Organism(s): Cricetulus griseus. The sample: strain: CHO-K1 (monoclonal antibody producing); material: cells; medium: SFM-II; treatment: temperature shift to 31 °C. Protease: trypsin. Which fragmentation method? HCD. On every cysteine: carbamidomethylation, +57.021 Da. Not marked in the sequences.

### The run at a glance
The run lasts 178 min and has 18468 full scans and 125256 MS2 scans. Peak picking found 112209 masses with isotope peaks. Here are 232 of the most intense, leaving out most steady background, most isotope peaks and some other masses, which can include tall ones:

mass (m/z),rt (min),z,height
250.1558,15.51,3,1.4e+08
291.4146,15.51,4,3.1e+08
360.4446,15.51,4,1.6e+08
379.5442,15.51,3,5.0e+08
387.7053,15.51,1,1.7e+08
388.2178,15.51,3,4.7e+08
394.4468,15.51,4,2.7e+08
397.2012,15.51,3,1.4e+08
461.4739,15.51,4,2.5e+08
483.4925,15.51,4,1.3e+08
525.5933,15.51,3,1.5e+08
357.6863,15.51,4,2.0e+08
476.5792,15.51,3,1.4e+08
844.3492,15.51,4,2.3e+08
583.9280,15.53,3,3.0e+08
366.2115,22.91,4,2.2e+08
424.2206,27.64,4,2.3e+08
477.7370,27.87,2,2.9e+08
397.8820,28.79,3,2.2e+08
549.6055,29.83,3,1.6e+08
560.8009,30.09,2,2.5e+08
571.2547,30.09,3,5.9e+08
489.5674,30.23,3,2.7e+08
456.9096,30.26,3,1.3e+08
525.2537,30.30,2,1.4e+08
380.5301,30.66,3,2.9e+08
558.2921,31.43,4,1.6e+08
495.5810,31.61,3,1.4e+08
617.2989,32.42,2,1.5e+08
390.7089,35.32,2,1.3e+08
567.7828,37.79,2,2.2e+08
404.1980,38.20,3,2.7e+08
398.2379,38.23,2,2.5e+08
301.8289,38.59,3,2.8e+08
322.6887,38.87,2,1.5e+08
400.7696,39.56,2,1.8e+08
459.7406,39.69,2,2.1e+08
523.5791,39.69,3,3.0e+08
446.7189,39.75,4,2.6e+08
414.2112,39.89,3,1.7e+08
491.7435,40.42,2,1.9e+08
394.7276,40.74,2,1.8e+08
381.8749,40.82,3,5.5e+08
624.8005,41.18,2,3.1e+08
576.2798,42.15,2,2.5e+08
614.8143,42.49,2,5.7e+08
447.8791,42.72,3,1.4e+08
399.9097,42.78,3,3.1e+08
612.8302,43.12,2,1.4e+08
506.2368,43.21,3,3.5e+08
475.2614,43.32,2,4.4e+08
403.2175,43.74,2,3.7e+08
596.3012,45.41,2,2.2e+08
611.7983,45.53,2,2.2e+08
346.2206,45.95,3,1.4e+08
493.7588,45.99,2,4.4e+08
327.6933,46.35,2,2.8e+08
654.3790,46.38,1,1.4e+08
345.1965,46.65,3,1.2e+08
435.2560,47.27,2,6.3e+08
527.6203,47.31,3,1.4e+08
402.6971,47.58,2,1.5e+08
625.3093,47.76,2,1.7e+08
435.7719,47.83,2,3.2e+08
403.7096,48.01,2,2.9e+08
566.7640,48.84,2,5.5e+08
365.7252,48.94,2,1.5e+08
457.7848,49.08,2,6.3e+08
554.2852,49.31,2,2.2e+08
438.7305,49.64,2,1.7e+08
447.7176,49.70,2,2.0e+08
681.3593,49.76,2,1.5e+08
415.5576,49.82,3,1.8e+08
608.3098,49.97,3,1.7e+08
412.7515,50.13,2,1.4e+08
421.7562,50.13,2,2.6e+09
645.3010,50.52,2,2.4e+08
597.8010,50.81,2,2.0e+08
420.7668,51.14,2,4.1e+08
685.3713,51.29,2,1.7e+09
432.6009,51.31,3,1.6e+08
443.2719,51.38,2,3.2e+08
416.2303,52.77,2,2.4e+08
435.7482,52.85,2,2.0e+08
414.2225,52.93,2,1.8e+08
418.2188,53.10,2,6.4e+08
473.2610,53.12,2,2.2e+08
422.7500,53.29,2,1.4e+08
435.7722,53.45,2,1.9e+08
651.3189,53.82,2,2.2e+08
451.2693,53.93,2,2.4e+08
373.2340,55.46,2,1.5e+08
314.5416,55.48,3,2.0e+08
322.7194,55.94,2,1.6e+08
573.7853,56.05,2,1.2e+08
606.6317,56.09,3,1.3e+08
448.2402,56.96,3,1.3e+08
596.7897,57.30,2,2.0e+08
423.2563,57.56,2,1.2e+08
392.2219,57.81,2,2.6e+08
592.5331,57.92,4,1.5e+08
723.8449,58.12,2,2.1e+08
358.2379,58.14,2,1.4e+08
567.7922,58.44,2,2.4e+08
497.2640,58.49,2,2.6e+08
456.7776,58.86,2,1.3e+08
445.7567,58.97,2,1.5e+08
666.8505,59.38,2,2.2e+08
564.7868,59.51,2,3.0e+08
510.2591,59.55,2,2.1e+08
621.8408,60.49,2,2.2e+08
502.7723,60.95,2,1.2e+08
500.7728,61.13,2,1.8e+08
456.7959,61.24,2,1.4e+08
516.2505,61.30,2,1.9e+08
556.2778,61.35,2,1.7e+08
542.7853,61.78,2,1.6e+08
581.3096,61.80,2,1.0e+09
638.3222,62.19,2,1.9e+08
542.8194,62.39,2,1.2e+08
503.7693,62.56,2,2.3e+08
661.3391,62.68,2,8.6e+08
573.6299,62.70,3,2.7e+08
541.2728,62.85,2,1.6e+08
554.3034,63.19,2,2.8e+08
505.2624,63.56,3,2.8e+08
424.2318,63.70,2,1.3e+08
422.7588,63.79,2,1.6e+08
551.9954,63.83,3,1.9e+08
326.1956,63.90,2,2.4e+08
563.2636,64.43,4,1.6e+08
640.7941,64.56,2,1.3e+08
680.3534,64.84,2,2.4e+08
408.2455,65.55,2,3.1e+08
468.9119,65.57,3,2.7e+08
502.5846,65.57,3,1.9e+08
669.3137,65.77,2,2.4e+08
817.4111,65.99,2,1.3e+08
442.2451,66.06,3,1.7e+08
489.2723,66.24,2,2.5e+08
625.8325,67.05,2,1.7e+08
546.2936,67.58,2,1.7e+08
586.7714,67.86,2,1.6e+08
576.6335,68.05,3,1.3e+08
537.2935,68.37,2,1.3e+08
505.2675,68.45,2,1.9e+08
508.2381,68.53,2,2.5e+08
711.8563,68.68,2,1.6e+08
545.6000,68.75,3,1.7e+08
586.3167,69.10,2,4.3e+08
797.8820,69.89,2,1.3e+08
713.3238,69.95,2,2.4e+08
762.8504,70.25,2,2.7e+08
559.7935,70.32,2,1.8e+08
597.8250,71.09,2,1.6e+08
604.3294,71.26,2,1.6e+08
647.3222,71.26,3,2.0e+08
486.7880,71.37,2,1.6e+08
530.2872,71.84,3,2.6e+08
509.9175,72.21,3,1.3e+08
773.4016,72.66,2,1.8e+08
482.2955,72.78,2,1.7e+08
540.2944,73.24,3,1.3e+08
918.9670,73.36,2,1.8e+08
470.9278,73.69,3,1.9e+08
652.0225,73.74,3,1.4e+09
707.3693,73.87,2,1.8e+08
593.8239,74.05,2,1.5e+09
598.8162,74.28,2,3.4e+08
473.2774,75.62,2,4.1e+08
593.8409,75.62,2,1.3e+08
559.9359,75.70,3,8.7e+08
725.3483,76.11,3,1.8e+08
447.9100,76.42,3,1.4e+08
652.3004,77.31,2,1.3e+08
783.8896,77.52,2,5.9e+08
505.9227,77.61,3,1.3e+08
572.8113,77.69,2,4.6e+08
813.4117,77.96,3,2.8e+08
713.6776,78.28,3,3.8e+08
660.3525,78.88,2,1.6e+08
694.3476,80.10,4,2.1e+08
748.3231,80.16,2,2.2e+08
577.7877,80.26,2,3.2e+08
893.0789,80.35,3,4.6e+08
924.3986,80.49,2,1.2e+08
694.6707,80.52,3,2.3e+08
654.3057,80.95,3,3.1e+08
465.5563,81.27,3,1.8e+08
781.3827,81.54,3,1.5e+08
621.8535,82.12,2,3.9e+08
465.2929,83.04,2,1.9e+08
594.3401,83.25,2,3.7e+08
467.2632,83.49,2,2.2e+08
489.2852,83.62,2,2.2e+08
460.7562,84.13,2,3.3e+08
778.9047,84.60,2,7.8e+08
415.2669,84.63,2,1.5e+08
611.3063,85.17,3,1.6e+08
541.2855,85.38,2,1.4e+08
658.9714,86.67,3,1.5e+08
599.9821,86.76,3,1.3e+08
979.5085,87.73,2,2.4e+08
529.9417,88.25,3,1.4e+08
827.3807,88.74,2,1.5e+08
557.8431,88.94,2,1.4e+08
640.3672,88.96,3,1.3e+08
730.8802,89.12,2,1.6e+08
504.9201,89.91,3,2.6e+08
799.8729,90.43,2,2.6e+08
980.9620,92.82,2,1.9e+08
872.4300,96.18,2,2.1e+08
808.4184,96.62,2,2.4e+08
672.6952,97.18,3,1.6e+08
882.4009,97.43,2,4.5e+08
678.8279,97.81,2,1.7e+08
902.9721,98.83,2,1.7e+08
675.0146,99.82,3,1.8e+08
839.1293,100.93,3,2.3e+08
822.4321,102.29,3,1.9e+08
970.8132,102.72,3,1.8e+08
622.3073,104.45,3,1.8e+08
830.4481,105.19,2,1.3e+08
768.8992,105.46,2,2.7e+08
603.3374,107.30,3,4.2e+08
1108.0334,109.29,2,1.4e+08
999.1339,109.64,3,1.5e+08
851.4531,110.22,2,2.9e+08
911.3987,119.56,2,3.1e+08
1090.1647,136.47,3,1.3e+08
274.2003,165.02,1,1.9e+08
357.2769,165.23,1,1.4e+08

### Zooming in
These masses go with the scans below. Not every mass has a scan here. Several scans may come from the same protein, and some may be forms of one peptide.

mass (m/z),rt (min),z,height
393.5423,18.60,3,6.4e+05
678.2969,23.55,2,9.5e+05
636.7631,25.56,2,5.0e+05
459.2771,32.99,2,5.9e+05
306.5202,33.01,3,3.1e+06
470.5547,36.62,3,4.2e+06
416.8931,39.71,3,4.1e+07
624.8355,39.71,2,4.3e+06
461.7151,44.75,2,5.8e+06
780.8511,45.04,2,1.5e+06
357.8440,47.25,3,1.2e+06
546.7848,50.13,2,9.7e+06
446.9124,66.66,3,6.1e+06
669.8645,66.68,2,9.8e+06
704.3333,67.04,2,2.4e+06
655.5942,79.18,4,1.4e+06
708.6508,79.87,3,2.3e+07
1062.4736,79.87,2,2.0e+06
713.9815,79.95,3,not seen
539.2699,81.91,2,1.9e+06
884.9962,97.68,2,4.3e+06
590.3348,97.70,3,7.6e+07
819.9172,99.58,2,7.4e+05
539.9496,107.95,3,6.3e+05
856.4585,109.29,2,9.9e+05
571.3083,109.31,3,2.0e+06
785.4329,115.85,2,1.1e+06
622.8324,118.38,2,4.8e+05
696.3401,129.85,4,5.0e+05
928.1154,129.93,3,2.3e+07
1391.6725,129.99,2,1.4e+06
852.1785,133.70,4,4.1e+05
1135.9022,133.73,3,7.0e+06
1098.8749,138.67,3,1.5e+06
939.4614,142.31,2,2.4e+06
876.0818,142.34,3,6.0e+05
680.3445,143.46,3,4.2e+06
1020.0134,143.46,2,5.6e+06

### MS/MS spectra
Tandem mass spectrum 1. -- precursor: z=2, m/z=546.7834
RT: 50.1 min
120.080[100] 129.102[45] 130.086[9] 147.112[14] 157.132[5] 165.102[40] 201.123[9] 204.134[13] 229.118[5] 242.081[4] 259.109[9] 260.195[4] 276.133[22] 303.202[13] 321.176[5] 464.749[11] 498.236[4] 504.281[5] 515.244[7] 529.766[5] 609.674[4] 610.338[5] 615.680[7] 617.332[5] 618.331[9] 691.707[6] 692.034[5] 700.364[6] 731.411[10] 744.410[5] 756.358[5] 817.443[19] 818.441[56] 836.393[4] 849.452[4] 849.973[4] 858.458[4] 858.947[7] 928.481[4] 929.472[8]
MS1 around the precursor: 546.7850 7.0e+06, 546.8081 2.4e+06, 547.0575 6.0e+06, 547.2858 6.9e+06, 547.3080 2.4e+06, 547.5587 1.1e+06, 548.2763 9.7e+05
Proposed sequence: FQSLNAEVGK
Assignment confidence: very high, 99%
Assignments: 147.112 (y1) | 204.134 (y2) | 303.202 (y3) | 617.332 (y6) | 817.443 (y8) | 276.133 (b2) | 129.102 (y1-H2O) | 130.086 (y1-NH3) | 928.481 (y9-NH3) | 464.749 (y9-NH3++) | 259.109 (b2-NH3) | 201.123 (int(SL)) | 229.118 (int(EV)) | 120.080 (imm(F))

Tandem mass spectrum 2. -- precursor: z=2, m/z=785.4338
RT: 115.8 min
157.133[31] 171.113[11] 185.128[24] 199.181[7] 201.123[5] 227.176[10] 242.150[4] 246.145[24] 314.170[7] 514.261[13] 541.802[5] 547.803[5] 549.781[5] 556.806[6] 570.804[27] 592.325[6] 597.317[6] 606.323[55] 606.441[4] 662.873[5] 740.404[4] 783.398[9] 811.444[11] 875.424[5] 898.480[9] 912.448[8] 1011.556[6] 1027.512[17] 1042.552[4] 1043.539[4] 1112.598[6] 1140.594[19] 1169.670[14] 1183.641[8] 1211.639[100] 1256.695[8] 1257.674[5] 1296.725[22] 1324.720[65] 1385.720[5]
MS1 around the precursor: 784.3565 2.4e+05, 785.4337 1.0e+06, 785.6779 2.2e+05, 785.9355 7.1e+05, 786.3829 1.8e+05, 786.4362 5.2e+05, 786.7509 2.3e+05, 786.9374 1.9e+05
Proposed sequence: ALESPERPFLAILGG
Assignment confidence: very high, 99%
Assignments: 246.145 (y3) | 1169.670 (y11) | 1256.695 (y12) | 1385.720 (y13) | 185.128 (b2) | 314.170 (b3) | 783.398 (b7) | 1027.512 (b9) | 514.261 (b9++) | 1140.594 (b10) | 570.804 (b10++) | 1211.639 (b11) | 606.323 (b11++) | 1324.720 (b12) | 662.873 (b12++) | 597.317 (b11-H2O++) | 157.133 (a2) | 1183.641 (a11) | 1296.725 (a12) | 171.113 (int(LG)) | 199.181 (int(IL-CO)) | 227.176 (int(IL)) | 740.404 (int(PERPFL))

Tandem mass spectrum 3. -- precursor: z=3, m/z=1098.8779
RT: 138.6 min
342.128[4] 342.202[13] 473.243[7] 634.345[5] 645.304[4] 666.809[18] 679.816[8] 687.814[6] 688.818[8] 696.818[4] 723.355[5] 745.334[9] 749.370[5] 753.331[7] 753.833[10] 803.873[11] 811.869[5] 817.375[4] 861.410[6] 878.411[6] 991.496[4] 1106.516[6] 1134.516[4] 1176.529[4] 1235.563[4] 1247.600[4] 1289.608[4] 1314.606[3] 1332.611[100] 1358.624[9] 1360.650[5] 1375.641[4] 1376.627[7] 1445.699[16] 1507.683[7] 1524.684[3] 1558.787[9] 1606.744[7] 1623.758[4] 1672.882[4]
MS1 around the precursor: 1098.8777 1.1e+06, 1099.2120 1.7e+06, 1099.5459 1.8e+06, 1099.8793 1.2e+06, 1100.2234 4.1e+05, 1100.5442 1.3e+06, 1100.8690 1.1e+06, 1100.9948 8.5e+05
Proposed sequence: VLEMPYQGEELSM[+15.9949]VILLPEDIEDESTGLK with an M+1 precursor
Assignment confidence: very high, 99%
Assignments: 634.345 (y6) | 749.370 (y7) | 878.411 (y8) | 991.496 (y9) | 1106.516 (y10) | 1235.563 (y11) | 1332.611 (y12) | 666.809 (y12++) | 1445.699 (y13) | 723.355 (y13++) | 1558.787 (y14) | 342.202 (b3) | 473.243 (b4) | 861.410 (b7) | 1176.529 (b10) | 1289.608 (b11) | 1376.627 (b12) | 1314.606 (y12-H2O) | 1358.624 (b12-H2O) | 342.128 (int(PED))

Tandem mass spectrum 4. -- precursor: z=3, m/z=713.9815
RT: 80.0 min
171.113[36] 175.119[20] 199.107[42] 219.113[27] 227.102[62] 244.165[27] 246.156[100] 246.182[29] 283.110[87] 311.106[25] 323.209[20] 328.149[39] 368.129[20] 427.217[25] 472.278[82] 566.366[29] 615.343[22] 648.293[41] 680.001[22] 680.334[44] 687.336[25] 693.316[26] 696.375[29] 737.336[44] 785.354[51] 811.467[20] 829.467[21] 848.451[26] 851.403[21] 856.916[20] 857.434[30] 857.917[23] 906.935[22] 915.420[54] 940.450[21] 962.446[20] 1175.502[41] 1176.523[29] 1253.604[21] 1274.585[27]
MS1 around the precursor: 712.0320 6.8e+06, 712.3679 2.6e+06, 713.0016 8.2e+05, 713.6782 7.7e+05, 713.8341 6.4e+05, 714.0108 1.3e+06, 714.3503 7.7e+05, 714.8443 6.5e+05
Proposed sequence: M[+15.9949]YGADLAQVDFQHASEDAR
Assignment confidence: very high, 99%
Assignments: 175.119 (y1) | 246.156 (y2) | 648.293 (y6) | 785.354 (y7) | 1175.502 (y10) | 1274.585 (y11) | 737.336 (y13++) | 851.403 (y15++) | 915.420 (y17++) | 311.106 (b2) | 368.129 (b3) | 693.316 (y12-NH3++) | 283.110 (a2)

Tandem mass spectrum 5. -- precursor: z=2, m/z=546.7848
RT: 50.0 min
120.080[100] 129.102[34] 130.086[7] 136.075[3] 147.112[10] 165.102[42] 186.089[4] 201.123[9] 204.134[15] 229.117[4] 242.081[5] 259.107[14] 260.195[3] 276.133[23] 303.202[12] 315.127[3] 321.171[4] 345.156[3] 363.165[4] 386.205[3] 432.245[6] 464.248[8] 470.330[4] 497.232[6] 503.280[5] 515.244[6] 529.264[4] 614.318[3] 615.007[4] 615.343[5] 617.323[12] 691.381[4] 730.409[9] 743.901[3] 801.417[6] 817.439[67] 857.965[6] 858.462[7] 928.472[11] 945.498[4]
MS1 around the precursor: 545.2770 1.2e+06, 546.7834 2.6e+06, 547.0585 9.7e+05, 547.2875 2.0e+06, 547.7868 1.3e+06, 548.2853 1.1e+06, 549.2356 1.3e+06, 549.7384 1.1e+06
Same precursor as scan 1 and at about the same time. The peaks in common include that scan's b2, y1, y2, y3, y6 and y8.
Proposed sequence: FQSLNAEVGK
Assignment confidence: very high, 99%
Assignments: 147.112 (y1) | 204.134 (y2) | 303.202 (y3) | 432.245 (y4) | 503.280 (y5) | 617.323 (y6) | 730.409 (y7) | 817.439 (y8) | 945.498 (y9) | 276.133 (b2) | 363.165 (b3) | 129.102 (y1-H2O) | 130.086 (y1-NH3) | 928.472 (y9-NH3) | 464.248 (y9-H2O++) | 259.107 (b2-NH3) | 345.156 (b3-H2O) | 186.089 (int(NA)) | 201.123 (int(SL)) | 229.117 (int(EV)) | 315.127 (int(NAE)) | 386.205 (int(SLNA)) | 120.080 (imm(F))

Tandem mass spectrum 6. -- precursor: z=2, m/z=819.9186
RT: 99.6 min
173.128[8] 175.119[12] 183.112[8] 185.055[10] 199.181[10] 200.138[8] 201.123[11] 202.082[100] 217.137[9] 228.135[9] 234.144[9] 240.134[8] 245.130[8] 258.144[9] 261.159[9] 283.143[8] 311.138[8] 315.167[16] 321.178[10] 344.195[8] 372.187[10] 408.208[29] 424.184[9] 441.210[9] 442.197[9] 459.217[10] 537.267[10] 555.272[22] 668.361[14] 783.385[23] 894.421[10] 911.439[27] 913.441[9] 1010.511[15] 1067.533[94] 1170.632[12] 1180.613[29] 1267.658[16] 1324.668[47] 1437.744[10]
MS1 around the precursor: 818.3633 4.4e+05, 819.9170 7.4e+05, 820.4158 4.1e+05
Proposed sequence: SNLGSLGVQDLFSSSK
Assignment confidence: very high, 99%
Assignments: 234.144 (y2) | 321.178 (y3) | 408.208 (y4) | 555.272 (y5) | 668.361 (y6) | 783.385 (y7) | 911.439 (y8) | 1010.511 (y9) | 1067.533 (y10) | 1180.613 (y11) | 1267.658 (y12) | 1324.668 (y13) | 1437.744 (y14) | 202.082 (b2) | 315.167 (b3) | 372.187 (b4) | 459.217 (b5) | 537.267 (y5-H2O) | 894.421 (y8-NH3) | 185.055 (b2-NH3) | 441.210 (b5-H2O) | 442.197 (b5-NH3) | 173.128 (int(SL-CO)) | 183.112 (int(SL-H2O)) | 200.138 (int(NL-CO)) | 201.123 (int(SL)) | 228.135 (int(NL)) | 240.134 (int(LGS-H2O)) | 258.144 (int(LGS)) | 261.159 (int(LF))

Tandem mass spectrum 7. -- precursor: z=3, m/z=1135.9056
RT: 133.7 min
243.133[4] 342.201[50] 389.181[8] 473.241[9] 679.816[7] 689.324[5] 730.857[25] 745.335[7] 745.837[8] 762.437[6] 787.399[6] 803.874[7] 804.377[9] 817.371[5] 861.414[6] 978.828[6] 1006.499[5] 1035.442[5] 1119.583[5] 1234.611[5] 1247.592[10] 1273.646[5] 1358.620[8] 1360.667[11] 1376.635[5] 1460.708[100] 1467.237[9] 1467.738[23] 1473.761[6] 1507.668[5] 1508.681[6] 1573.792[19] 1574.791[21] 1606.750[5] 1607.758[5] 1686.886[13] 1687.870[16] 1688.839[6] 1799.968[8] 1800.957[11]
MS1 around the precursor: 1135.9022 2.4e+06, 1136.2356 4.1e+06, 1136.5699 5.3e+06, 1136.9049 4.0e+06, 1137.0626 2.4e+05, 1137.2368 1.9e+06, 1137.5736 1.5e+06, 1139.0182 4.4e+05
Proposed sequence: VLEMPYQGEELSMVILLPEDIEDESTGLKK
Assignment confidence: high, 90%
Assignments: 762.437 (y7) | 1006.499 (y9) | 1119.583 (y10) | 1234.611 (y11) | 1460.708 (y13) | 730.857 (y13++) | 1573.792 (y14) | 787.399 (y14++) | 1686.886 (y15) | 1799.968 (y16) | 1467.237 (y26++) | 342.201 (b3) | 473.241 (b4) | 861.414 (b7) | 1376.635 (b12) | 1507.668 (b13) | 1606.750 (b14) | 1358.620 (b12-H2O) | 243.133 (int(LE)) | 389.181 (int(PYQ)) | 1467.738 (y26++ 13C) | 1508.681 (b13 13C) | 1574.791 (y14 13C) | 1607.758 (b14 13C) | 1800.957 (y16 13C)

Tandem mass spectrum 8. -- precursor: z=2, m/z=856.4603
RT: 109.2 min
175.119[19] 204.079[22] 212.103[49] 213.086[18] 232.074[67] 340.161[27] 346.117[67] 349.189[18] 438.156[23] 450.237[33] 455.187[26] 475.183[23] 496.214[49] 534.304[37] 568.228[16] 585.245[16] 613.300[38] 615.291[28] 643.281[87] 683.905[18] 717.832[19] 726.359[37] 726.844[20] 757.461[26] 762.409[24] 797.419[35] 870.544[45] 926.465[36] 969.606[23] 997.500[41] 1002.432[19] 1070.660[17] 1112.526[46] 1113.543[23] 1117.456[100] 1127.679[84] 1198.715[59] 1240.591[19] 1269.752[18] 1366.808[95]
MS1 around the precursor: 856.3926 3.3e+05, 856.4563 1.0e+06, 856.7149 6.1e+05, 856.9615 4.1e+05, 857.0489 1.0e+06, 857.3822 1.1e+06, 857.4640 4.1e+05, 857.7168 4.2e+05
Proposed sequence: CANPAAGTVILLENLR
Assignment confidence: very high, 99%
Assignments: 175.119 (y1) | 757.461 (y6) | 870.544 (y7) | 969.606 (y8) | 1070.660 (y9) | 1127.679 (y10) | 1198.715 (y11) | 1269.752 (y12) | 1366.808 (y13) | 683.905 (y13++) | 232.074 (b2) | 346.117 (b3) | 585.245 (b6) | 204.079 (a2) | 212.103 (int(NP))

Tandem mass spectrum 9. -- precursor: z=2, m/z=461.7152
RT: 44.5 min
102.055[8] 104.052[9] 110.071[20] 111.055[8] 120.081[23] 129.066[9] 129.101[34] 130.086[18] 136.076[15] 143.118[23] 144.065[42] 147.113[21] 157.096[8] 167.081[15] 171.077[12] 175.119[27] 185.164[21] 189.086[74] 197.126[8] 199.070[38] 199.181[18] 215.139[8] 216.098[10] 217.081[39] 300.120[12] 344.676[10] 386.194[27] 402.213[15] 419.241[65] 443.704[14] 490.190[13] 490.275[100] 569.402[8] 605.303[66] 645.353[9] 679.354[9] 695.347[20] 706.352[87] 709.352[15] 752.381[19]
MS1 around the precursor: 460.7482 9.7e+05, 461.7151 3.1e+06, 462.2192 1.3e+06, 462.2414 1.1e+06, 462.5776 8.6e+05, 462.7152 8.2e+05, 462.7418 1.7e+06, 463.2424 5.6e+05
Proposed sequence: DTTDAPFR
Assignment confidence: very high, 99%
Assignments: 175.119 (y1) | 419.241 (y3) | 490.275 (y4) | 605.303 (y5) | 706.352 (y6) | 217.081 (b2) | 402.213 (y3-NH3) | 344.676 (y6-H2O++) | 199.070 (b2-H2O) | 300.120 (b3-H2O) | 189.086 (a2) | 120.081 (imm(F))

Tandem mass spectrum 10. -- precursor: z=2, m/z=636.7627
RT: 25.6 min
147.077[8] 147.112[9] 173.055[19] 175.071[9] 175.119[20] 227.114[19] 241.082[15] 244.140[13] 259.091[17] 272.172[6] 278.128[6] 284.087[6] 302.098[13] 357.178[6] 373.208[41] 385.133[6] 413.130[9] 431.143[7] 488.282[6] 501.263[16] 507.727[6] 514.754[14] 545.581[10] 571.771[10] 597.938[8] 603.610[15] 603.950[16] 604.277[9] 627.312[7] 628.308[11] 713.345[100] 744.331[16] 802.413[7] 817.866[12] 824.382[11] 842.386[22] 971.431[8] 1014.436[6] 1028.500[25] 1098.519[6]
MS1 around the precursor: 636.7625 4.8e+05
Proposed sequence: GDEEEPDGAPEK
Assignment confidence: very high, 99%
Assignments: 147.112 (y1) | 373.208 (y3) | 501.263 (y5) | 713.345 (y7) | 357.178 (y7++) | 842.386 (y8) | 971.431 (y9) | 173.055 (b2) | 302.098 (b3) | 431.143 (b4) | 824.382 (y8-H2O) | 284.087 (b3-H2O) | 413.130 (b4-H2O) | 241.082 (int(EE-H2O)) | 259.091 (int(EE))

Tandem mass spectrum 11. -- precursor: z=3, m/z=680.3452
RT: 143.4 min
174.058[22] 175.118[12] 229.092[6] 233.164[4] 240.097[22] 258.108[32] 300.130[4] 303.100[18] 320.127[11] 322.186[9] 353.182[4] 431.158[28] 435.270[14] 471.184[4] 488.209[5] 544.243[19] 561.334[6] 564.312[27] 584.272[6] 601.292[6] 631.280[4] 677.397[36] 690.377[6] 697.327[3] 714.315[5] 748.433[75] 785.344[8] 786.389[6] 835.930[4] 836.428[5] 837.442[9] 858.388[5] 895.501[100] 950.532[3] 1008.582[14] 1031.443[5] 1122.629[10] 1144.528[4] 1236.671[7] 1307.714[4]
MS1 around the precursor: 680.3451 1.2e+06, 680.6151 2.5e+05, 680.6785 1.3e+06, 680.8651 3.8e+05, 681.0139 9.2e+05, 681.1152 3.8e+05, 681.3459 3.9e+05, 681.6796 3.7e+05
Proposed sequence: [+42.0106]-MEQLSTANNLFALELFR
Assignment confidence: very high, 99%
Assignments: 175.118 (y1) | 322.186 (y2) | 435.270 (y3) | 564.312 (y4) | 677.397 (y5) | 748.433 (y6) | 895.501 (y7) | 1008.582 (y8) | 1122.629 (y9) | 1236.671 (y10) | 1307.714 (y11) | 174.058 (b1) | 303.100 (b2) | 431.158 (b3) | 544.243 (b4) | 631.280 (b5) | 1031.443 (b9) | 1144.528 (b10) | 714.315 (b6-H2O) | 785.344 (b7-H2O) | 229.092 (int(NN)) | 240.097 (int(EQ-H2O)) | 258.108 (int(EQ)) | 300.130 (int(ANN))
Likely co-fragmented peptide: VKEDEDDKTVLDLAVVLFETATLR, 4+, precursor 680.61. Ions: 561.334 (y5) | 690.377 (y6) | 837.442 (y7) | 950.532 (y8)

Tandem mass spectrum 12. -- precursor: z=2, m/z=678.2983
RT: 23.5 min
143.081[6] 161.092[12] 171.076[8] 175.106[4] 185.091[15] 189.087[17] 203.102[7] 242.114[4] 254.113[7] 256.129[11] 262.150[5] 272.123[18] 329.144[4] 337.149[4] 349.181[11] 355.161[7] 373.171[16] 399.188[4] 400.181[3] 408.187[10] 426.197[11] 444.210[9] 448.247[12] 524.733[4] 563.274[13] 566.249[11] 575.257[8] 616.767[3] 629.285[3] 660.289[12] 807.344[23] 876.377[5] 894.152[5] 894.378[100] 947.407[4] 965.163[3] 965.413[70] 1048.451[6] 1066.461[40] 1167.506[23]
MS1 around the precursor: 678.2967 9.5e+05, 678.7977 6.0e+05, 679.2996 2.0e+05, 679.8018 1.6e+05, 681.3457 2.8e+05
Proposed sequence: STTTASEDDVSSR
Assignment confidence: very high, 99%
Assignments: 262.150 (y2) | 349.181 (y3) | 448.247 (y4) | 563.274 (y5) | 807.344 (y7) | 894.378 (y8) | 965.413 (y9) | 1066.461 (y10) | 1167.506 (y11) | 189.087 (b2) | 947.407 (y9-H2O) | 1048.451 (y10-H2O) | 524.733 (y10-H2O++) | 575.257 (y11-H2O++) | 171.076 (b2-H2O) | 272.123 (b3-H2O) | 373.171 (b4-H2O) | 444.210 (b5-H2O) | 161.092 (a2) | 175.106 (int(TT-CO)) | 185.091 (int(TT-H2O)) | 203.102 (int(TT))

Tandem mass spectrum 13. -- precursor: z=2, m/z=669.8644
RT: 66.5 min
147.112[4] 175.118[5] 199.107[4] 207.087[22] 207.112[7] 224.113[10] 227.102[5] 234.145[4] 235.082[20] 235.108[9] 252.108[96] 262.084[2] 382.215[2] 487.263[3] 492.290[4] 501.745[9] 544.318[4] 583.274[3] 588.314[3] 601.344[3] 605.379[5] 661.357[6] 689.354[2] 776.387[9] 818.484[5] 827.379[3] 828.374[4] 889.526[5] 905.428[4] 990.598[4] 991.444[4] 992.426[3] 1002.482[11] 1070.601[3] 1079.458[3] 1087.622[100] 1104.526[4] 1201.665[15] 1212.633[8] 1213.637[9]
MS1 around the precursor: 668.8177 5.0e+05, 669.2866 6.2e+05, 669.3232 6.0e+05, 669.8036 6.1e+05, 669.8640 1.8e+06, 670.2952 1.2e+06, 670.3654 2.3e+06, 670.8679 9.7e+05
Proposed sequence: HNPTANVLFLGR
Assignment confidence: very high, 99%
Assignments: 175.118 (y1) | 492.290 (y4) | 605.379 (y5) | 818.484 (y7) | 889.526 (y8) | 1087.622 (y10) | 544.318 (y10++) | 1201.665 (y11) | 601.344 (y11++) | 252.108 (b2) | 1070.601 (y10-NH3) | 235.082 (b2-NH3) | 224.113 (a2) | 661.357 (precursor-NH3++) | 199.107 (int(PT))

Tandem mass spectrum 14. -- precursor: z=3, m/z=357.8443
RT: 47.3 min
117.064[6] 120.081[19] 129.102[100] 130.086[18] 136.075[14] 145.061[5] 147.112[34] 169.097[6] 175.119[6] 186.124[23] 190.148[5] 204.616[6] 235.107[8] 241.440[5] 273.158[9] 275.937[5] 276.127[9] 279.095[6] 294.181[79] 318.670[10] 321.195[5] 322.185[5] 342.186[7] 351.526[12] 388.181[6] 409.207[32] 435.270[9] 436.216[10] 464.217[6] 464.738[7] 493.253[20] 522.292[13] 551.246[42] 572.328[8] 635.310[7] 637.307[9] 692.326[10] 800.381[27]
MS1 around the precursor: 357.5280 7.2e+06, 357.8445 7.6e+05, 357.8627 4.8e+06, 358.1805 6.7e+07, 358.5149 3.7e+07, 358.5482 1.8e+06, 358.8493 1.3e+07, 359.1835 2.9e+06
Proposed sequence: unidentified
Several fragments fit a peptide of similar m/z: SGKYDLDFK, 3+, precursor 358.18. Ions: 145.061 (b2) | 147.112 (y1) | 273.158 (b3) | 294.181 (y2) | 409.207 (y3) | 436.216 (b4) | 522.292 (y4) | 551.246 (b5) | 800.381 (y6)

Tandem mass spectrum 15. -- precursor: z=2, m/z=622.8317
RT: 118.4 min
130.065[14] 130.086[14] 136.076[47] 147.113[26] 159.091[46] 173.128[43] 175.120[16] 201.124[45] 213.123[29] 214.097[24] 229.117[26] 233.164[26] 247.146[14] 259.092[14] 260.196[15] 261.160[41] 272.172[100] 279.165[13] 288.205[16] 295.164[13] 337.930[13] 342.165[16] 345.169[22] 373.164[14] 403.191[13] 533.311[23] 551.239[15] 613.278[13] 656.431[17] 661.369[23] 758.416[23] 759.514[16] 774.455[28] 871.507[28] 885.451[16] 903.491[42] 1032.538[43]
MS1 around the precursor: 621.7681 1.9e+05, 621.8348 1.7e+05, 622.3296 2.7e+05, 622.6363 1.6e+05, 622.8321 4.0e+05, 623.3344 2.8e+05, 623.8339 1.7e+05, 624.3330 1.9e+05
Proposed sequence: [+42.0106]-AVEELQCIIK
Assignment confidence: very high, 99%
Assignments: 147.113 (y1) | 260.196 (y2) | 533.311 (y4) | 661.369 (y5) | 774.455 (y6) | 903.491 (y7) | 1032.538 (y8) | 213.123 (b2) | 342.165 (b3) | 130.086 (y1-NH3)

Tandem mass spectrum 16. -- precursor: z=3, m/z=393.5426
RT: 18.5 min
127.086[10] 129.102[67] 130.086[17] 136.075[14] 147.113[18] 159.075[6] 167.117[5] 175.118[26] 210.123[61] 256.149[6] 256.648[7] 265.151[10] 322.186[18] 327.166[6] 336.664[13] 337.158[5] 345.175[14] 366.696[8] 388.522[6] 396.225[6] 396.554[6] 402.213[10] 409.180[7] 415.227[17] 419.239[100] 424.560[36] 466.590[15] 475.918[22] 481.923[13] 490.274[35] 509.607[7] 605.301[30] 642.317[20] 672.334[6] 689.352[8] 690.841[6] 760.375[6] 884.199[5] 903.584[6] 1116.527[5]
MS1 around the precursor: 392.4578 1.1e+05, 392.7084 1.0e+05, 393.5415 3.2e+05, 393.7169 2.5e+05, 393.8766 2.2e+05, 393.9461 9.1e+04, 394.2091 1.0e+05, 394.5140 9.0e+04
Compared with scan 9, the neutral mass is about 256.19 Da heavier. The peaks in common include that scan's y1, y3, y4 and y5.
Proposed sequence: KKDTTDAPFR
Assignment confidence: very high, 99%
Assignments: 175.118 (y1) | 322.186 (y2) | 419.239 (y3) | 210.123 (y3++) | 490.274 (y4) | 605.301 (y5) | 129.102 (b2++) | 345.175 (b6++) | 760.375 (b7) | 402.213 (y3-NH3) | 336.664 (b6-NH3++)

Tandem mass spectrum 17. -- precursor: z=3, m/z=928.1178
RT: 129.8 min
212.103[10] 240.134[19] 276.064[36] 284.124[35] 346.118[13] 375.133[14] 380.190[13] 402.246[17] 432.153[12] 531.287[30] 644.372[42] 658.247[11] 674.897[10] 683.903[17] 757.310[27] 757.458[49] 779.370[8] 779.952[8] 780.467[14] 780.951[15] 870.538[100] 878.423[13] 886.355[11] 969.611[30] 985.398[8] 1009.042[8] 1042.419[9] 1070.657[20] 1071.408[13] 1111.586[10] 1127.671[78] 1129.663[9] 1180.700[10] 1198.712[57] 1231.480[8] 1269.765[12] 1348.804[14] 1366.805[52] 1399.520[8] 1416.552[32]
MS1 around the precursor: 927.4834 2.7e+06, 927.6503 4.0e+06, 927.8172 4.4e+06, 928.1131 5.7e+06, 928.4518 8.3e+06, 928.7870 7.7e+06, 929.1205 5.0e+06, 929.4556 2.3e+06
Relative to scan 8, this peptide measures about 1070.43 Da heavier. Shared peaks include that scan's y7, y8, y9, y10, y11, y12, y13 and y13++. Shifted by that mass: that scan's b3 to 1416.552 (b13 here).
Proposed sequence: DCVGPEVENACANPAAGTVILLENLR
Assignment confidence: very high, 99%
Assignments: 402.246 (y3) | 531.287 (y4) | 644.372 (y5) | 757.458 (y6) | 870.538 (y7) | 969.611 (y8) | 1070.657 (y9) | 1127.671 (y10) | 1198.712 (y11) | 1269.765 (y12) | 1366.805 (y13) | 683.903 (y13++) | 276.064 (b2) | 375.133 (b3) | 432.153 (b4) | 658.247 (b6) | 757.310 (b7) | 886.355 (b8) | 1231.480 (b11) | 1416.552 (b13) | 1180.700 (y11-H2O) | 1348.804 (y13-H2O) | 674.897 (y13-H2O++) | 1399.520 (b13-NH3) | 212.103 (int(NP)) | 240.134 (int(PAA)) | 284.124 (int(GPE)) | 346.118 (int(NAC))

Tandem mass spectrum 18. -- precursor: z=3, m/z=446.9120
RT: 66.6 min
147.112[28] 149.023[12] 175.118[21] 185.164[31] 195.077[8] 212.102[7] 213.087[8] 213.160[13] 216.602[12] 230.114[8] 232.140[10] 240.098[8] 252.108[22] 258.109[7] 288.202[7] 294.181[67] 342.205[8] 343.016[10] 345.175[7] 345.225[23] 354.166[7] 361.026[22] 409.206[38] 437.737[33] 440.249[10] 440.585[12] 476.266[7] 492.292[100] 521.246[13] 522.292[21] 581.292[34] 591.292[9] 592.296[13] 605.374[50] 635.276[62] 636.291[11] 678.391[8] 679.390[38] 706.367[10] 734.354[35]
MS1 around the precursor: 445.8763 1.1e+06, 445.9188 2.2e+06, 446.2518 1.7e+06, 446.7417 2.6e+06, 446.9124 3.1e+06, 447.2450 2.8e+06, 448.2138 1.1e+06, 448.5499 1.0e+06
The same neutral mass as scan 13, at another charge and at about the same time. Shared peaks include scan 13's b2, y1, y4 and y5.
Proposed sequence: HNPTANVLFLGR
Assignment confidence: very high, 99%
Assignments: 175.118 (y1) | 232.140 (y2) | 345.225 (y3) | 492.292 (y4) | 605.374 (y5) | 252.108 (b2) | 521.246 (b5) | 734.354 (b7) | 216.602 (b4-H2O++)

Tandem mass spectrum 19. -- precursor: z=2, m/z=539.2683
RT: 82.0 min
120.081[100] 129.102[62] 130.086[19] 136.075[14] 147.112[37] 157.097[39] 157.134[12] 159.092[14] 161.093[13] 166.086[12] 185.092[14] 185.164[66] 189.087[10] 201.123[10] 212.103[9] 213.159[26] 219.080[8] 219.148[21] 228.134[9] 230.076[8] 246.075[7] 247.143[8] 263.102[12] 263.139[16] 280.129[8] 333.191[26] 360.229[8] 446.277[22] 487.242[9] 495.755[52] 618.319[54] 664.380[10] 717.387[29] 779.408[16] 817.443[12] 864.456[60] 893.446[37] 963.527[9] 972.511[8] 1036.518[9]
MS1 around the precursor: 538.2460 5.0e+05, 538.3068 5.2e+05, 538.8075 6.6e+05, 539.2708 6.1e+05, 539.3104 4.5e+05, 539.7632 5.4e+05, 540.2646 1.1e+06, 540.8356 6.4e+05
Proposed sequence: SPNDFALWK
Assignment confidence: very high, 99%
Assignments: 147.112 (y1) | 333.191 (y2) | 446.277 (y3) | 664.380 (y5) | 779.408 (y6) | 893.446 (y7) | 495.755 (y8++) | 185.092 (b2) | 129.102 (y1-H2O) | 130.086 (y1-NH3) | 487.242 (y8-NH3++) | 157.097 (a2) | 212.103 (int(PN)) | 230.076 (int(ND)) | 263.102 (int(DF)) | 120.081 (imm(F)) | 159.092 (imm(W))

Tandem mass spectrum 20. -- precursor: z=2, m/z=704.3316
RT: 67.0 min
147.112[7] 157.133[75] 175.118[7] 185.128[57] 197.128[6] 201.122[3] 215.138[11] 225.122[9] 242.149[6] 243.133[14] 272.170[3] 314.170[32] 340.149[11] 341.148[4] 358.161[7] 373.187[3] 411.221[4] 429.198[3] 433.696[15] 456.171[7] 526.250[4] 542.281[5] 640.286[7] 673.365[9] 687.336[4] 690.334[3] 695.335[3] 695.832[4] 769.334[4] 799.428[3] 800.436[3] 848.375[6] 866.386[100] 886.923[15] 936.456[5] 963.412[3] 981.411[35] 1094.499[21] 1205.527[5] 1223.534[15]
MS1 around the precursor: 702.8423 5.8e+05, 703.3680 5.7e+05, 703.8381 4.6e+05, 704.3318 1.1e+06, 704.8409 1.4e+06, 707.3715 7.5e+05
Proposed sequence: ALELDPENDTYK
Assignment confidence: very high, 99%
Assignments: 147.112 (y1) | 411.221 (y3) | 526.250 (y4) | 640.286 (y5) | 769.334 (y6) | 866.386 (y7) | 433.696 (y7++) | 981.411 (y8) | 1094.499 (y9) | 1223.534 (y10) | 185.128 (b2) | 314.170 (b3) | 542.281 (b5) | 848.375 (y7-H2O) | 963.412 (y8-H2O) | 1205.527 (y10-H2O) | 157.133 (a2) | 695.335 (precursor-H2O++) | 215.138 (int(LE-CO)) | 225.122 (int(LE-H2O)) | 243.133 (int(LE)) | 340.149 (int(ELD-H2O)) | 358.161 (int(ELD)) | 456.171 (int(DPEN)) | 695.832 (precursor-H2O++ 13C)

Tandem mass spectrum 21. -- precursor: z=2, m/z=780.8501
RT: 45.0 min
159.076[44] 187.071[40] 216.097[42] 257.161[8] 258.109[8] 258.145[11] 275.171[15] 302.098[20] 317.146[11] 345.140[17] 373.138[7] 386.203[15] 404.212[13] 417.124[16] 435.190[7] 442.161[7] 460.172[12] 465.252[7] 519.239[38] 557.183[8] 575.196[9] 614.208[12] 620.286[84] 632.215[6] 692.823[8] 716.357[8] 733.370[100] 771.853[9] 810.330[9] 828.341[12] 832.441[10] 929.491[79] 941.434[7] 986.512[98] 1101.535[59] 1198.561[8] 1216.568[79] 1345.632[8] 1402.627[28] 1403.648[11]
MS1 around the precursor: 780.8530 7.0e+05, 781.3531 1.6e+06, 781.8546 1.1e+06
Proposed sequence: SAGEDDGPVLTDEQK
Assignment confidence: very high, 99%
Assignments: 275.171 (y2) | 404.212 (y3) | 519.239 (y4) | 620.286 (y5) | 733.370 (y6) | 832.441 (y7) | 929.491 (y8) | 465.252 (y8++) | 986.512 (y9) | 1101.535 (y10) | 1216.568 (y11) | 1402.627 (y13) | 159.076 (b2) | 216.097 (b3) | 345.140 (b4) | 460.172 (b5) | 575.196 (b6) | 632.215 (b7) | 828.341 (b9) | 257.161 (y2-H2O) | 258.145 (y2-NH3) | 386.203 (y3-H2O) | 1198.561 (y11-H2O) | 692.823 (y13-H2O++) | 442.161 (b5-H2O) | 557.183 (b6-H2O) | 614.208 (b7-H2O) | 810.330 (b9-H2O) | 317.146 (a4) | 771.853 (precursor-H2O++) | 187.071 (int(GE)) | 258.109 (int(EQ)) | 302.098 (int(GED)) | 373.138 (int(DEQ)) | 417.124 (int(GEDD))

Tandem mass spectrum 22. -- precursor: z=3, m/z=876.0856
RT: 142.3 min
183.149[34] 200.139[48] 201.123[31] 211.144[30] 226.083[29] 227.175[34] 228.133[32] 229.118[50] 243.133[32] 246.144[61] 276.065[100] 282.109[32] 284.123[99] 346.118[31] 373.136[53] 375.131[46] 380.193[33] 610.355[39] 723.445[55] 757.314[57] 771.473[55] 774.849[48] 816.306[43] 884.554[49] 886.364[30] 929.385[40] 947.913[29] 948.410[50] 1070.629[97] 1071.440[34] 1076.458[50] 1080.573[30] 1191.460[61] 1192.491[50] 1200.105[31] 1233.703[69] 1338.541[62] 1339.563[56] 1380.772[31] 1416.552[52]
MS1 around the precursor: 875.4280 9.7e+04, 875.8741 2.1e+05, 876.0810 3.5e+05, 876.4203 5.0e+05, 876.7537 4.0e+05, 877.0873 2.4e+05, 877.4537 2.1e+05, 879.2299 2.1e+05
Compared with scan 17, this peptide measures about 156.10 Da lighter. Shared peaks include scan 17's b2, b3, b7, b8 and b13. Shifted by that mass: scan 17's y3 to 246.144 (y2 here).
Proposed sequence: DCVGPEVENACANPAAGTVILLENL
Assignment confidence: high, 90%
Assignments: 246.144 (y2) | 276.065 (b2) | 375.131 (b3) | 757.314 (b7) | 886.364 (b8) | 1071.440 (b10) | 1416.552 (b13) | 228.133 (y2-H2O) | 229.118 (y2-NH3) | 284.123 (int(GPE)) | 346.118 (int(NAC))

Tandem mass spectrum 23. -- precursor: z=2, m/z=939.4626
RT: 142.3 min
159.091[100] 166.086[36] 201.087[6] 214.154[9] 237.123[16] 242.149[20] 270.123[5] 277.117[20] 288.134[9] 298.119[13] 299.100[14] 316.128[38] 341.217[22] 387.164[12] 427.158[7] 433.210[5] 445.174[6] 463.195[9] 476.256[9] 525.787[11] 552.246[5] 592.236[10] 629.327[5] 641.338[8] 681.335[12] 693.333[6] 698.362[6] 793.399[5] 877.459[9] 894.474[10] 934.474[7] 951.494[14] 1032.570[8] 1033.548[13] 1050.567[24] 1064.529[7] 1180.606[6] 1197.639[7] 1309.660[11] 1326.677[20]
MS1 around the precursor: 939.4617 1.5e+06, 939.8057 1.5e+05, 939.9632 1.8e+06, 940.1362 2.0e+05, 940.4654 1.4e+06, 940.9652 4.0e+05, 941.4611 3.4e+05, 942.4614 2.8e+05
Proposed sequence: QIVWNGPVGVFEWEAF
Assignment confidence: very high, 99%
Assignments: 166.086 (y1) | 237.123 (y2) | 552.246 (y4) | 242.149 (b2) | 341.217 (b3) | 641.338 (b5) | 698.362 (b6) | 894.474 (b8) | 951.494 (b9) | 1050.567 (b10) | 1197.639 (b11) | 1326.677 (b12) | 681.335 (b6-NH3) | 877.459 (b8-NH3) | 934.474 (b9-NH3) | 1032.570 (b10-H2O) | 1033.548 (b10-NH3) | 1180.606 (b11-NH3) | 1309.660 (b12-NH3) | 214.154 (a2) | 201.087 (int(EA)) | 277.117 (int(FE)) | 288.134 (int(EW-CO)) | 298.119 (int(EW-H2O)) | 316.128 (int(EW)) | 387.164 (int(WEA)) | 433.210 (int(GVFE)) | 463.195 (int(FEW)) | 592.236 (int(FEWE)) | 629.327 (int(PVGVFE)) | 159.091 (imm(W))

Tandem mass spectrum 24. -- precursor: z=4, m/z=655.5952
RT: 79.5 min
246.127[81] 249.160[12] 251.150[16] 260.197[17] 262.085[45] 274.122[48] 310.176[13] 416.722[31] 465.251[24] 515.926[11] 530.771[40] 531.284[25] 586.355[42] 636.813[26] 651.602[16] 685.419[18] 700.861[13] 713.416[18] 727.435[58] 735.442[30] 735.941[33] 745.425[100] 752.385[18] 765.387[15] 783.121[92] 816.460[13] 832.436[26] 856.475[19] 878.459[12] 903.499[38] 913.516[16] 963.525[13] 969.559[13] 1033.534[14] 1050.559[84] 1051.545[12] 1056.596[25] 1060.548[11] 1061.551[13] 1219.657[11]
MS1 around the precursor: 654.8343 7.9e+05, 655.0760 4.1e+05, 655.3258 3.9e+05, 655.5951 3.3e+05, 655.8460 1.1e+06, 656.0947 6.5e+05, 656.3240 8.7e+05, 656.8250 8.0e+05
Proposed sequence: HLGRPDGVPMPDKYSLEPVAAELK
Assignment confidence: high, 90%
Assignments: 260.197 (y2) | 727.435 (y7) | 856.475 (y8) | 969.559 (y9) | 1056.596 (y10) | 1219.657 (y11) | 251.150 (b2) | 832.436 (b8) | 416.722 (b8++) | 465.251 (b9++) | 530.771 (b10++) | 636.813 (b12++) | 700.861 (b13++)

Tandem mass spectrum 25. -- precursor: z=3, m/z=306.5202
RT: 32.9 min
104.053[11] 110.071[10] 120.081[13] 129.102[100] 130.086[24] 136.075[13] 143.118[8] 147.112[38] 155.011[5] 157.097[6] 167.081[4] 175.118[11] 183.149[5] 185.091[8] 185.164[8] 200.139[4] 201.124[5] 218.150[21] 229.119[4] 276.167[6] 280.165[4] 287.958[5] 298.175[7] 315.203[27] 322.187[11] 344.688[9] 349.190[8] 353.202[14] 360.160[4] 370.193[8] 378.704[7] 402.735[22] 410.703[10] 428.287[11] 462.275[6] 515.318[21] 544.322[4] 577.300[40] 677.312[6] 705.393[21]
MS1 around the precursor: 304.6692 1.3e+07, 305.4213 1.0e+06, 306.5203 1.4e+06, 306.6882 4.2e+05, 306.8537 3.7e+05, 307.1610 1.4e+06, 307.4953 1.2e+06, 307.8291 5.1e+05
Proposed sequence: IVKDLMAK
Assignment confidence: very high, 99%
Assignments: 147.112 (y1) | 218.150 (y2) | 349.190 (y3) | 462.275 (y4) | 577.300 (y5) | 705.393 (y6) | 353.202 (y6++) | 402.735 (y7++) | 129.102 (y1-H2O) | 130.086 (y1-NH3) | 200.139 (y2-H2O) | 201.124 (y2-NH3) | 344.688 (y6-NH3++) | 185.164 (a2) | 229.119 (int(DL)) | 360.160 (int(DLM)) | 104.053 (imm(M))

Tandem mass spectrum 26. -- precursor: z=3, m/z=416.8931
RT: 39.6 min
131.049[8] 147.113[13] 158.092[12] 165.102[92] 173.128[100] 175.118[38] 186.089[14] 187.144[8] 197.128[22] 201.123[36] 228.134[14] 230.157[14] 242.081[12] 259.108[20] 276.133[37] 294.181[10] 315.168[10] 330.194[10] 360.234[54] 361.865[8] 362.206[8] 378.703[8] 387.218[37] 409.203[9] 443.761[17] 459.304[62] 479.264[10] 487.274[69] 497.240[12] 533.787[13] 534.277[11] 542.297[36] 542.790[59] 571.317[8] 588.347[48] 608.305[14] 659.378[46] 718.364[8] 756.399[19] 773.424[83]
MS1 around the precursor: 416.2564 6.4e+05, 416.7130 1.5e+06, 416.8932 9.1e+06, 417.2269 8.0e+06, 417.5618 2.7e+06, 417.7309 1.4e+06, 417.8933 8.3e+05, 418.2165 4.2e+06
Against scan 5, the neutral mass is about 156.10 Da heavier. The peaks in common include scan 5's b2. Shifted by that mass: scan 5's y2 to 360.234 (y3 here), y3 to 459.304 (y4 here), y4 to 588.347 (y5 here), y5 to 659.378 (y6 here), y6 to 773.424 (y7 here).
Proposed sequence: FQSLNAEVGKR
Assignment confidence: very high, 99%
Assignments: 175.118 (y1) | 360.234 (y3) | 459.304 (y4) | 230.157 (y4++) | 588.347 (y5) | 659.378 (y6) | 330.194 (y6++) | 773.424 (y7) | 387.218 (y7++) | 443.761 (y8++) | 487.274 (y9++) | 276.133 (b2) | 158.092 (y1-NH3) | 571.317 (y5-NH3) | 756.399 (y7-NH3) | 378.703 (y7-NH3++) | 542.297 (y10-H2O++) | 542.790 (y10-NH3++) | 259.108 (b2-NH3) | 173.128 (int(SL-CO)) | 186.089 (int(NA)) | 201.123 (int(SL)) | 228.134 (int(LN))

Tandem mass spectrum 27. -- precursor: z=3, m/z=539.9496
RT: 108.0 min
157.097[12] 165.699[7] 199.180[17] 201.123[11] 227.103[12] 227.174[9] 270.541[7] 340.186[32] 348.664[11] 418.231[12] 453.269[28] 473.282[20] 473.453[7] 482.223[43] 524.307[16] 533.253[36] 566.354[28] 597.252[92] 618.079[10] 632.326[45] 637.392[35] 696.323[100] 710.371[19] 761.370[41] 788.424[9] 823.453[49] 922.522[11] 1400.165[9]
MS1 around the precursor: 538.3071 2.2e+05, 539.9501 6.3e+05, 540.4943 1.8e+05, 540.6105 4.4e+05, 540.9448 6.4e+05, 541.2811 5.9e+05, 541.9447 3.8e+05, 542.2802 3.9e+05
Proposed sequence: IPELLAEGVVDSM[+15.9949]TK
Assignment confidence: very high, 98%
Assignments: 482.223 (y4) | 597.252 (y5) | 696.323 (y6) | 348.664 (y6++) | 340.186 (b3) | 453.269 (b4) | 566.354 (b5) | 637.392 (b6) | 823.453 (b8) | 922.522 (b9) | 418.231 (y4-CH4SO) | 533.253 (y5-CH4SO) | 632.326 (y6-CH4SO) | 157.097 (int(GV)) | 199.180 (int(LL-CO)) | 227.103 (int(PE)) | 227.174 (int(LL)) | 524.307 (int(PELLA))

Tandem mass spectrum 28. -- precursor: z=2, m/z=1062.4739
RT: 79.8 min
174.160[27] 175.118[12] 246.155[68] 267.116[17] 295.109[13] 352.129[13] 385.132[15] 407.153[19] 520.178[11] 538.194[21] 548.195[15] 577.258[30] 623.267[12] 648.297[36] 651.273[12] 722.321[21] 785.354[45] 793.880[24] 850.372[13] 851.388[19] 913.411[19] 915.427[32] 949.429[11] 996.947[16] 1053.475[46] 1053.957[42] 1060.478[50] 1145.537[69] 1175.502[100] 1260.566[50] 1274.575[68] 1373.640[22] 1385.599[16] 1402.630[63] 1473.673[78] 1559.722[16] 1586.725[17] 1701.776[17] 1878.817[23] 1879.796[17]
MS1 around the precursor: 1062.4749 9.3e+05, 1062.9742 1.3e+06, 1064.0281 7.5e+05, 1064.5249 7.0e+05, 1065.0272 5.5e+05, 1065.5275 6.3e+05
Relative to scan 4, the neutral mass is about 15.99 Da lighter. Recurring here: that scan's y1, y2, y6, y7, y10, y11, y15++ and y17++. Shifted by that mass: that scan's b2 to 295.109.
Proposed sequence: MYGADLAQVDFQHASEDAR
Assignment confidence: very high, 99%
Assignments: 175.118 (y1) | 246.155 (y2) | 577.258 (y5) | 648.297 (y6) | 785.354 (y7) | 913.411 (y8) | 1060.478 (y9) | 1175.502 (y10) | 1274.575 (y11) | 1402.630 (y12) | 1473.673 (y13) | 1586.725 (y14) | 793.880 (y14++) | 1701.776 (y15) | 851.388 (y15++) | 915.427 (y17++) | 996.947 (y18++) | 295.109 (b2) | 352.129 (b3) | 538.194 (b5) | 651.273 (b6) | 722.321 (b7) | 850.372 (b8) | 949.429 (b9) | 1878.817 (b17) | 1385.599 (y12-NH3) | 520.178 (b5-H2O) | 267.116 (a2) | 1053.475 (precursor-H2O++) | 1053.957 (precursor-NH3++) | 407.153 (int(YGAD))

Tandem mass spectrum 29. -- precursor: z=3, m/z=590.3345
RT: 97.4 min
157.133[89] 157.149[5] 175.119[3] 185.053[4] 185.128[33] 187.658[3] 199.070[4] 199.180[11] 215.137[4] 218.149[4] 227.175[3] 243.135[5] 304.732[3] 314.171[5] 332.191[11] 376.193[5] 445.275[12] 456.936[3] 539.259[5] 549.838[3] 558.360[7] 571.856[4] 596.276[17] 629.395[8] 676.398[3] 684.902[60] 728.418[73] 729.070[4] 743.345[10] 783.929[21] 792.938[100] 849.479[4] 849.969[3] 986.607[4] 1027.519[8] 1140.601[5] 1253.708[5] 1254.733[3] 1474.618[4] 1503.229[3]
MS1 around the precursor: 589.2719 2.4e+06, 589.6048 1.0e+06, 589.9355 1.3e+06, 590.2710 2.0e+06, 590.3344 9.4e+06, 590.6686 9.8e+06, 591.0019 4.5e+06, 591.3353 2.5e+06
Relative to scan 2, this peptide measures about 199.13 Da heavier. Recurring here: scan 2's b2, b3, b9 and b10. Moved by the same mass: that scan's y3 to 445.275 (y5 here).
Proposed sequence: ALESPERPFLAILGGAK
Assignment confidence: very high, 99%
Assignments: 218.149 (y2) | 332.191 (y4) | 445.275 (y5) | 558.360 (y6) | 629.395 (y7) | 986.607 (y10) | 571.856 (y11++) | 684.902 (y13++) | 728.418 (y14++) | 792.938 (y15++) | 849.479 (y16++) | 185.128 (b2) | 314.171 (b3) | 1027.519 (b9) | 1140.601 (b10) | 783.929 (y15-H2O++) | 157.133 (a2) | 199.180 (int(IL-CO)) | 215.137 (int(LE-CO)) | 227.175 (int(IL)) | 243.135 (int(LE))

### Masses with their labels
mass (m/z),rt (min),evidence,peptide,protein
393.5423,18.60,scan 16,KKDTTDAPFR,Serpinb1
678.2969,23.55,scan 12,STTTASEDDVSSR,Pawr
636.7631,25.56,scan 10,GDEEEPDGAPEK,Pawr
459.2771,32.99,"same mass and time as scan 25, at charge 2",IVKDLMAK,PGK1
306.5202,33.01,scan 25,IVKDLMAK,PGK1
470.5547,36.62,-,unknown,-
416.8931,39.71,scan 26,FQSLNAEVGKR,Serpinb1
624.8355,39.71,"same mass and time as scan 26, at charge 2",FQSLNAEVGKR,Serpinb1
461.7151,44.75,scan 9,DTTDAPFR,Serpinb1
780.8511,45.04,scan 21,SAGEDDGPVLTDEQK,ADP-ribosylation factor-like protein 6-interacting protein 4 (A0A061I9H6)
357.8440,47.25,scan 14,unknown,-
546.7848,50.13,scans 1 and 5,FQSLNAEVGK,Serpinb1
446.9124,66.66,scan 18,HNPTANVLFLGR,Serpinb1
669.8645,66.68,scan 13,HNPTANVLFLGR,Serpinb1
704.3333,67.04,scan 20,ALELDPENDTYK,Sgta
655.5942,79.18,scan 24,HLGRPDGVPMPDKYSLEPVAAELK,PGK1
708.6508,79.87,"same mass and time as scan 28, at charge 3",MYGADLAQVDFQHASEDAR,Serpinb1
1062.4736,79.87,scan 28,MYGADLAQVDFQHASEDAR,Serpinb1
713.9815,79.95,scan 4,M[+15.9949]YGADLAQVDFQHASEDAR,Serpinb1
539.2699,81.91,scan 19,SPNDFALWK,Cars1
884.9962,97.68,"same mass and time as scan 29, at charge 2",ALESPERPFLAILGGAK,PGK1
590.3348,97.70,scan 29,ALESPERPFLAILGGAK,PGK1
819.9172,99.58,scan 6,SNLGSLGVQDLFSSSK,Serpinb1
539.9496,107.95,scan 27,IPELLAEGVVDSM[+15.9949]TK,Serpinb1
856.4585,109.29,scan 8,CANPAAGTVILLENLR,PGK1
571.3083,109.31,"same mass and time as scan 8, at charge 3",CANPAAGTVILLENLR,PGK1
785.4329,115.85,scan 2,ALESPERPFLAILGG,PGK1
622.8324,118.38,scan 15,[+42.0106]-AVEELQCIIK,Glmn
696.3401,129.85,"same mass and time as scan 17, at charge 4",DCVGPEVENACANPAAGTVILLENLR,PGK1
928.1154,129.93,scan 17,DCVGPEVENACANPAAGTVILLENLR,PGK1
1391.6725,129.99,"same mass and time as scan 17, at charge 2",DCVGPEVENACANPAAGTVILLENLR,PGK1
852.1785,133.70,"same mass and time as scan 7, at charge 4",VLEMPYQGEELSMVILLPEDIEDESTGLKK,Serpinb1
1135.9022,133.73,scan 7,VLEMPYQGEELSMVILLPEDIEDESTGLKK,Serpinb1
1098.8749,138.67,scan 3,VLEMPYQGEELSM[+15.9949]VILLPEDIEDESTGLK with an M+1 precursor,Serpinb1
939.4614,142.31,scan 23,QIVWNGPVGVFEWEAF,PGK1
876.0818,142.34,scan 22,DCVGPEVENACANPAAGTVILLENL,PGK1
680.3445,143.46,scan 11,[+42.0106]-MEQLSTANNLFALELFR,Serpinb1
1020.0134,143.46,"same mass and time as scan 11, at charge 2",[+42.0106]-MEQLSTANNLFALELFR,Serpinb1

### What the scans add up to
- Scans 1, 3, 4, 5, 6, 7, 9, 11, 13, 16, 18, 26, 27 and 28: 11 peptides of Leukocyte elastase inhibitor (Serpinb1, G3GWX6). These scans cover residues 1-17, 70-80, 111-129, 144-158, 177-186, 216-245, 286-301 and 364-375 of its 379 residues.
- Scans 2, 8, 17, 22, 23, 24, 25 and 29: 8 peptides of Phosphoglycerate kinase 1 (PGK1, P50310). These scans cover residues 63-86, 98-123, 200-216, 265-272 and 333-348 of its 417 residues.
- Scans 10 and 12: 2 peptides of PRKC apoptosis WT1 regulator protein isoform X2 (Pawr, A0A8C2LVC2). These scans cover residues 117-128 and 220-232 of its 332 residues.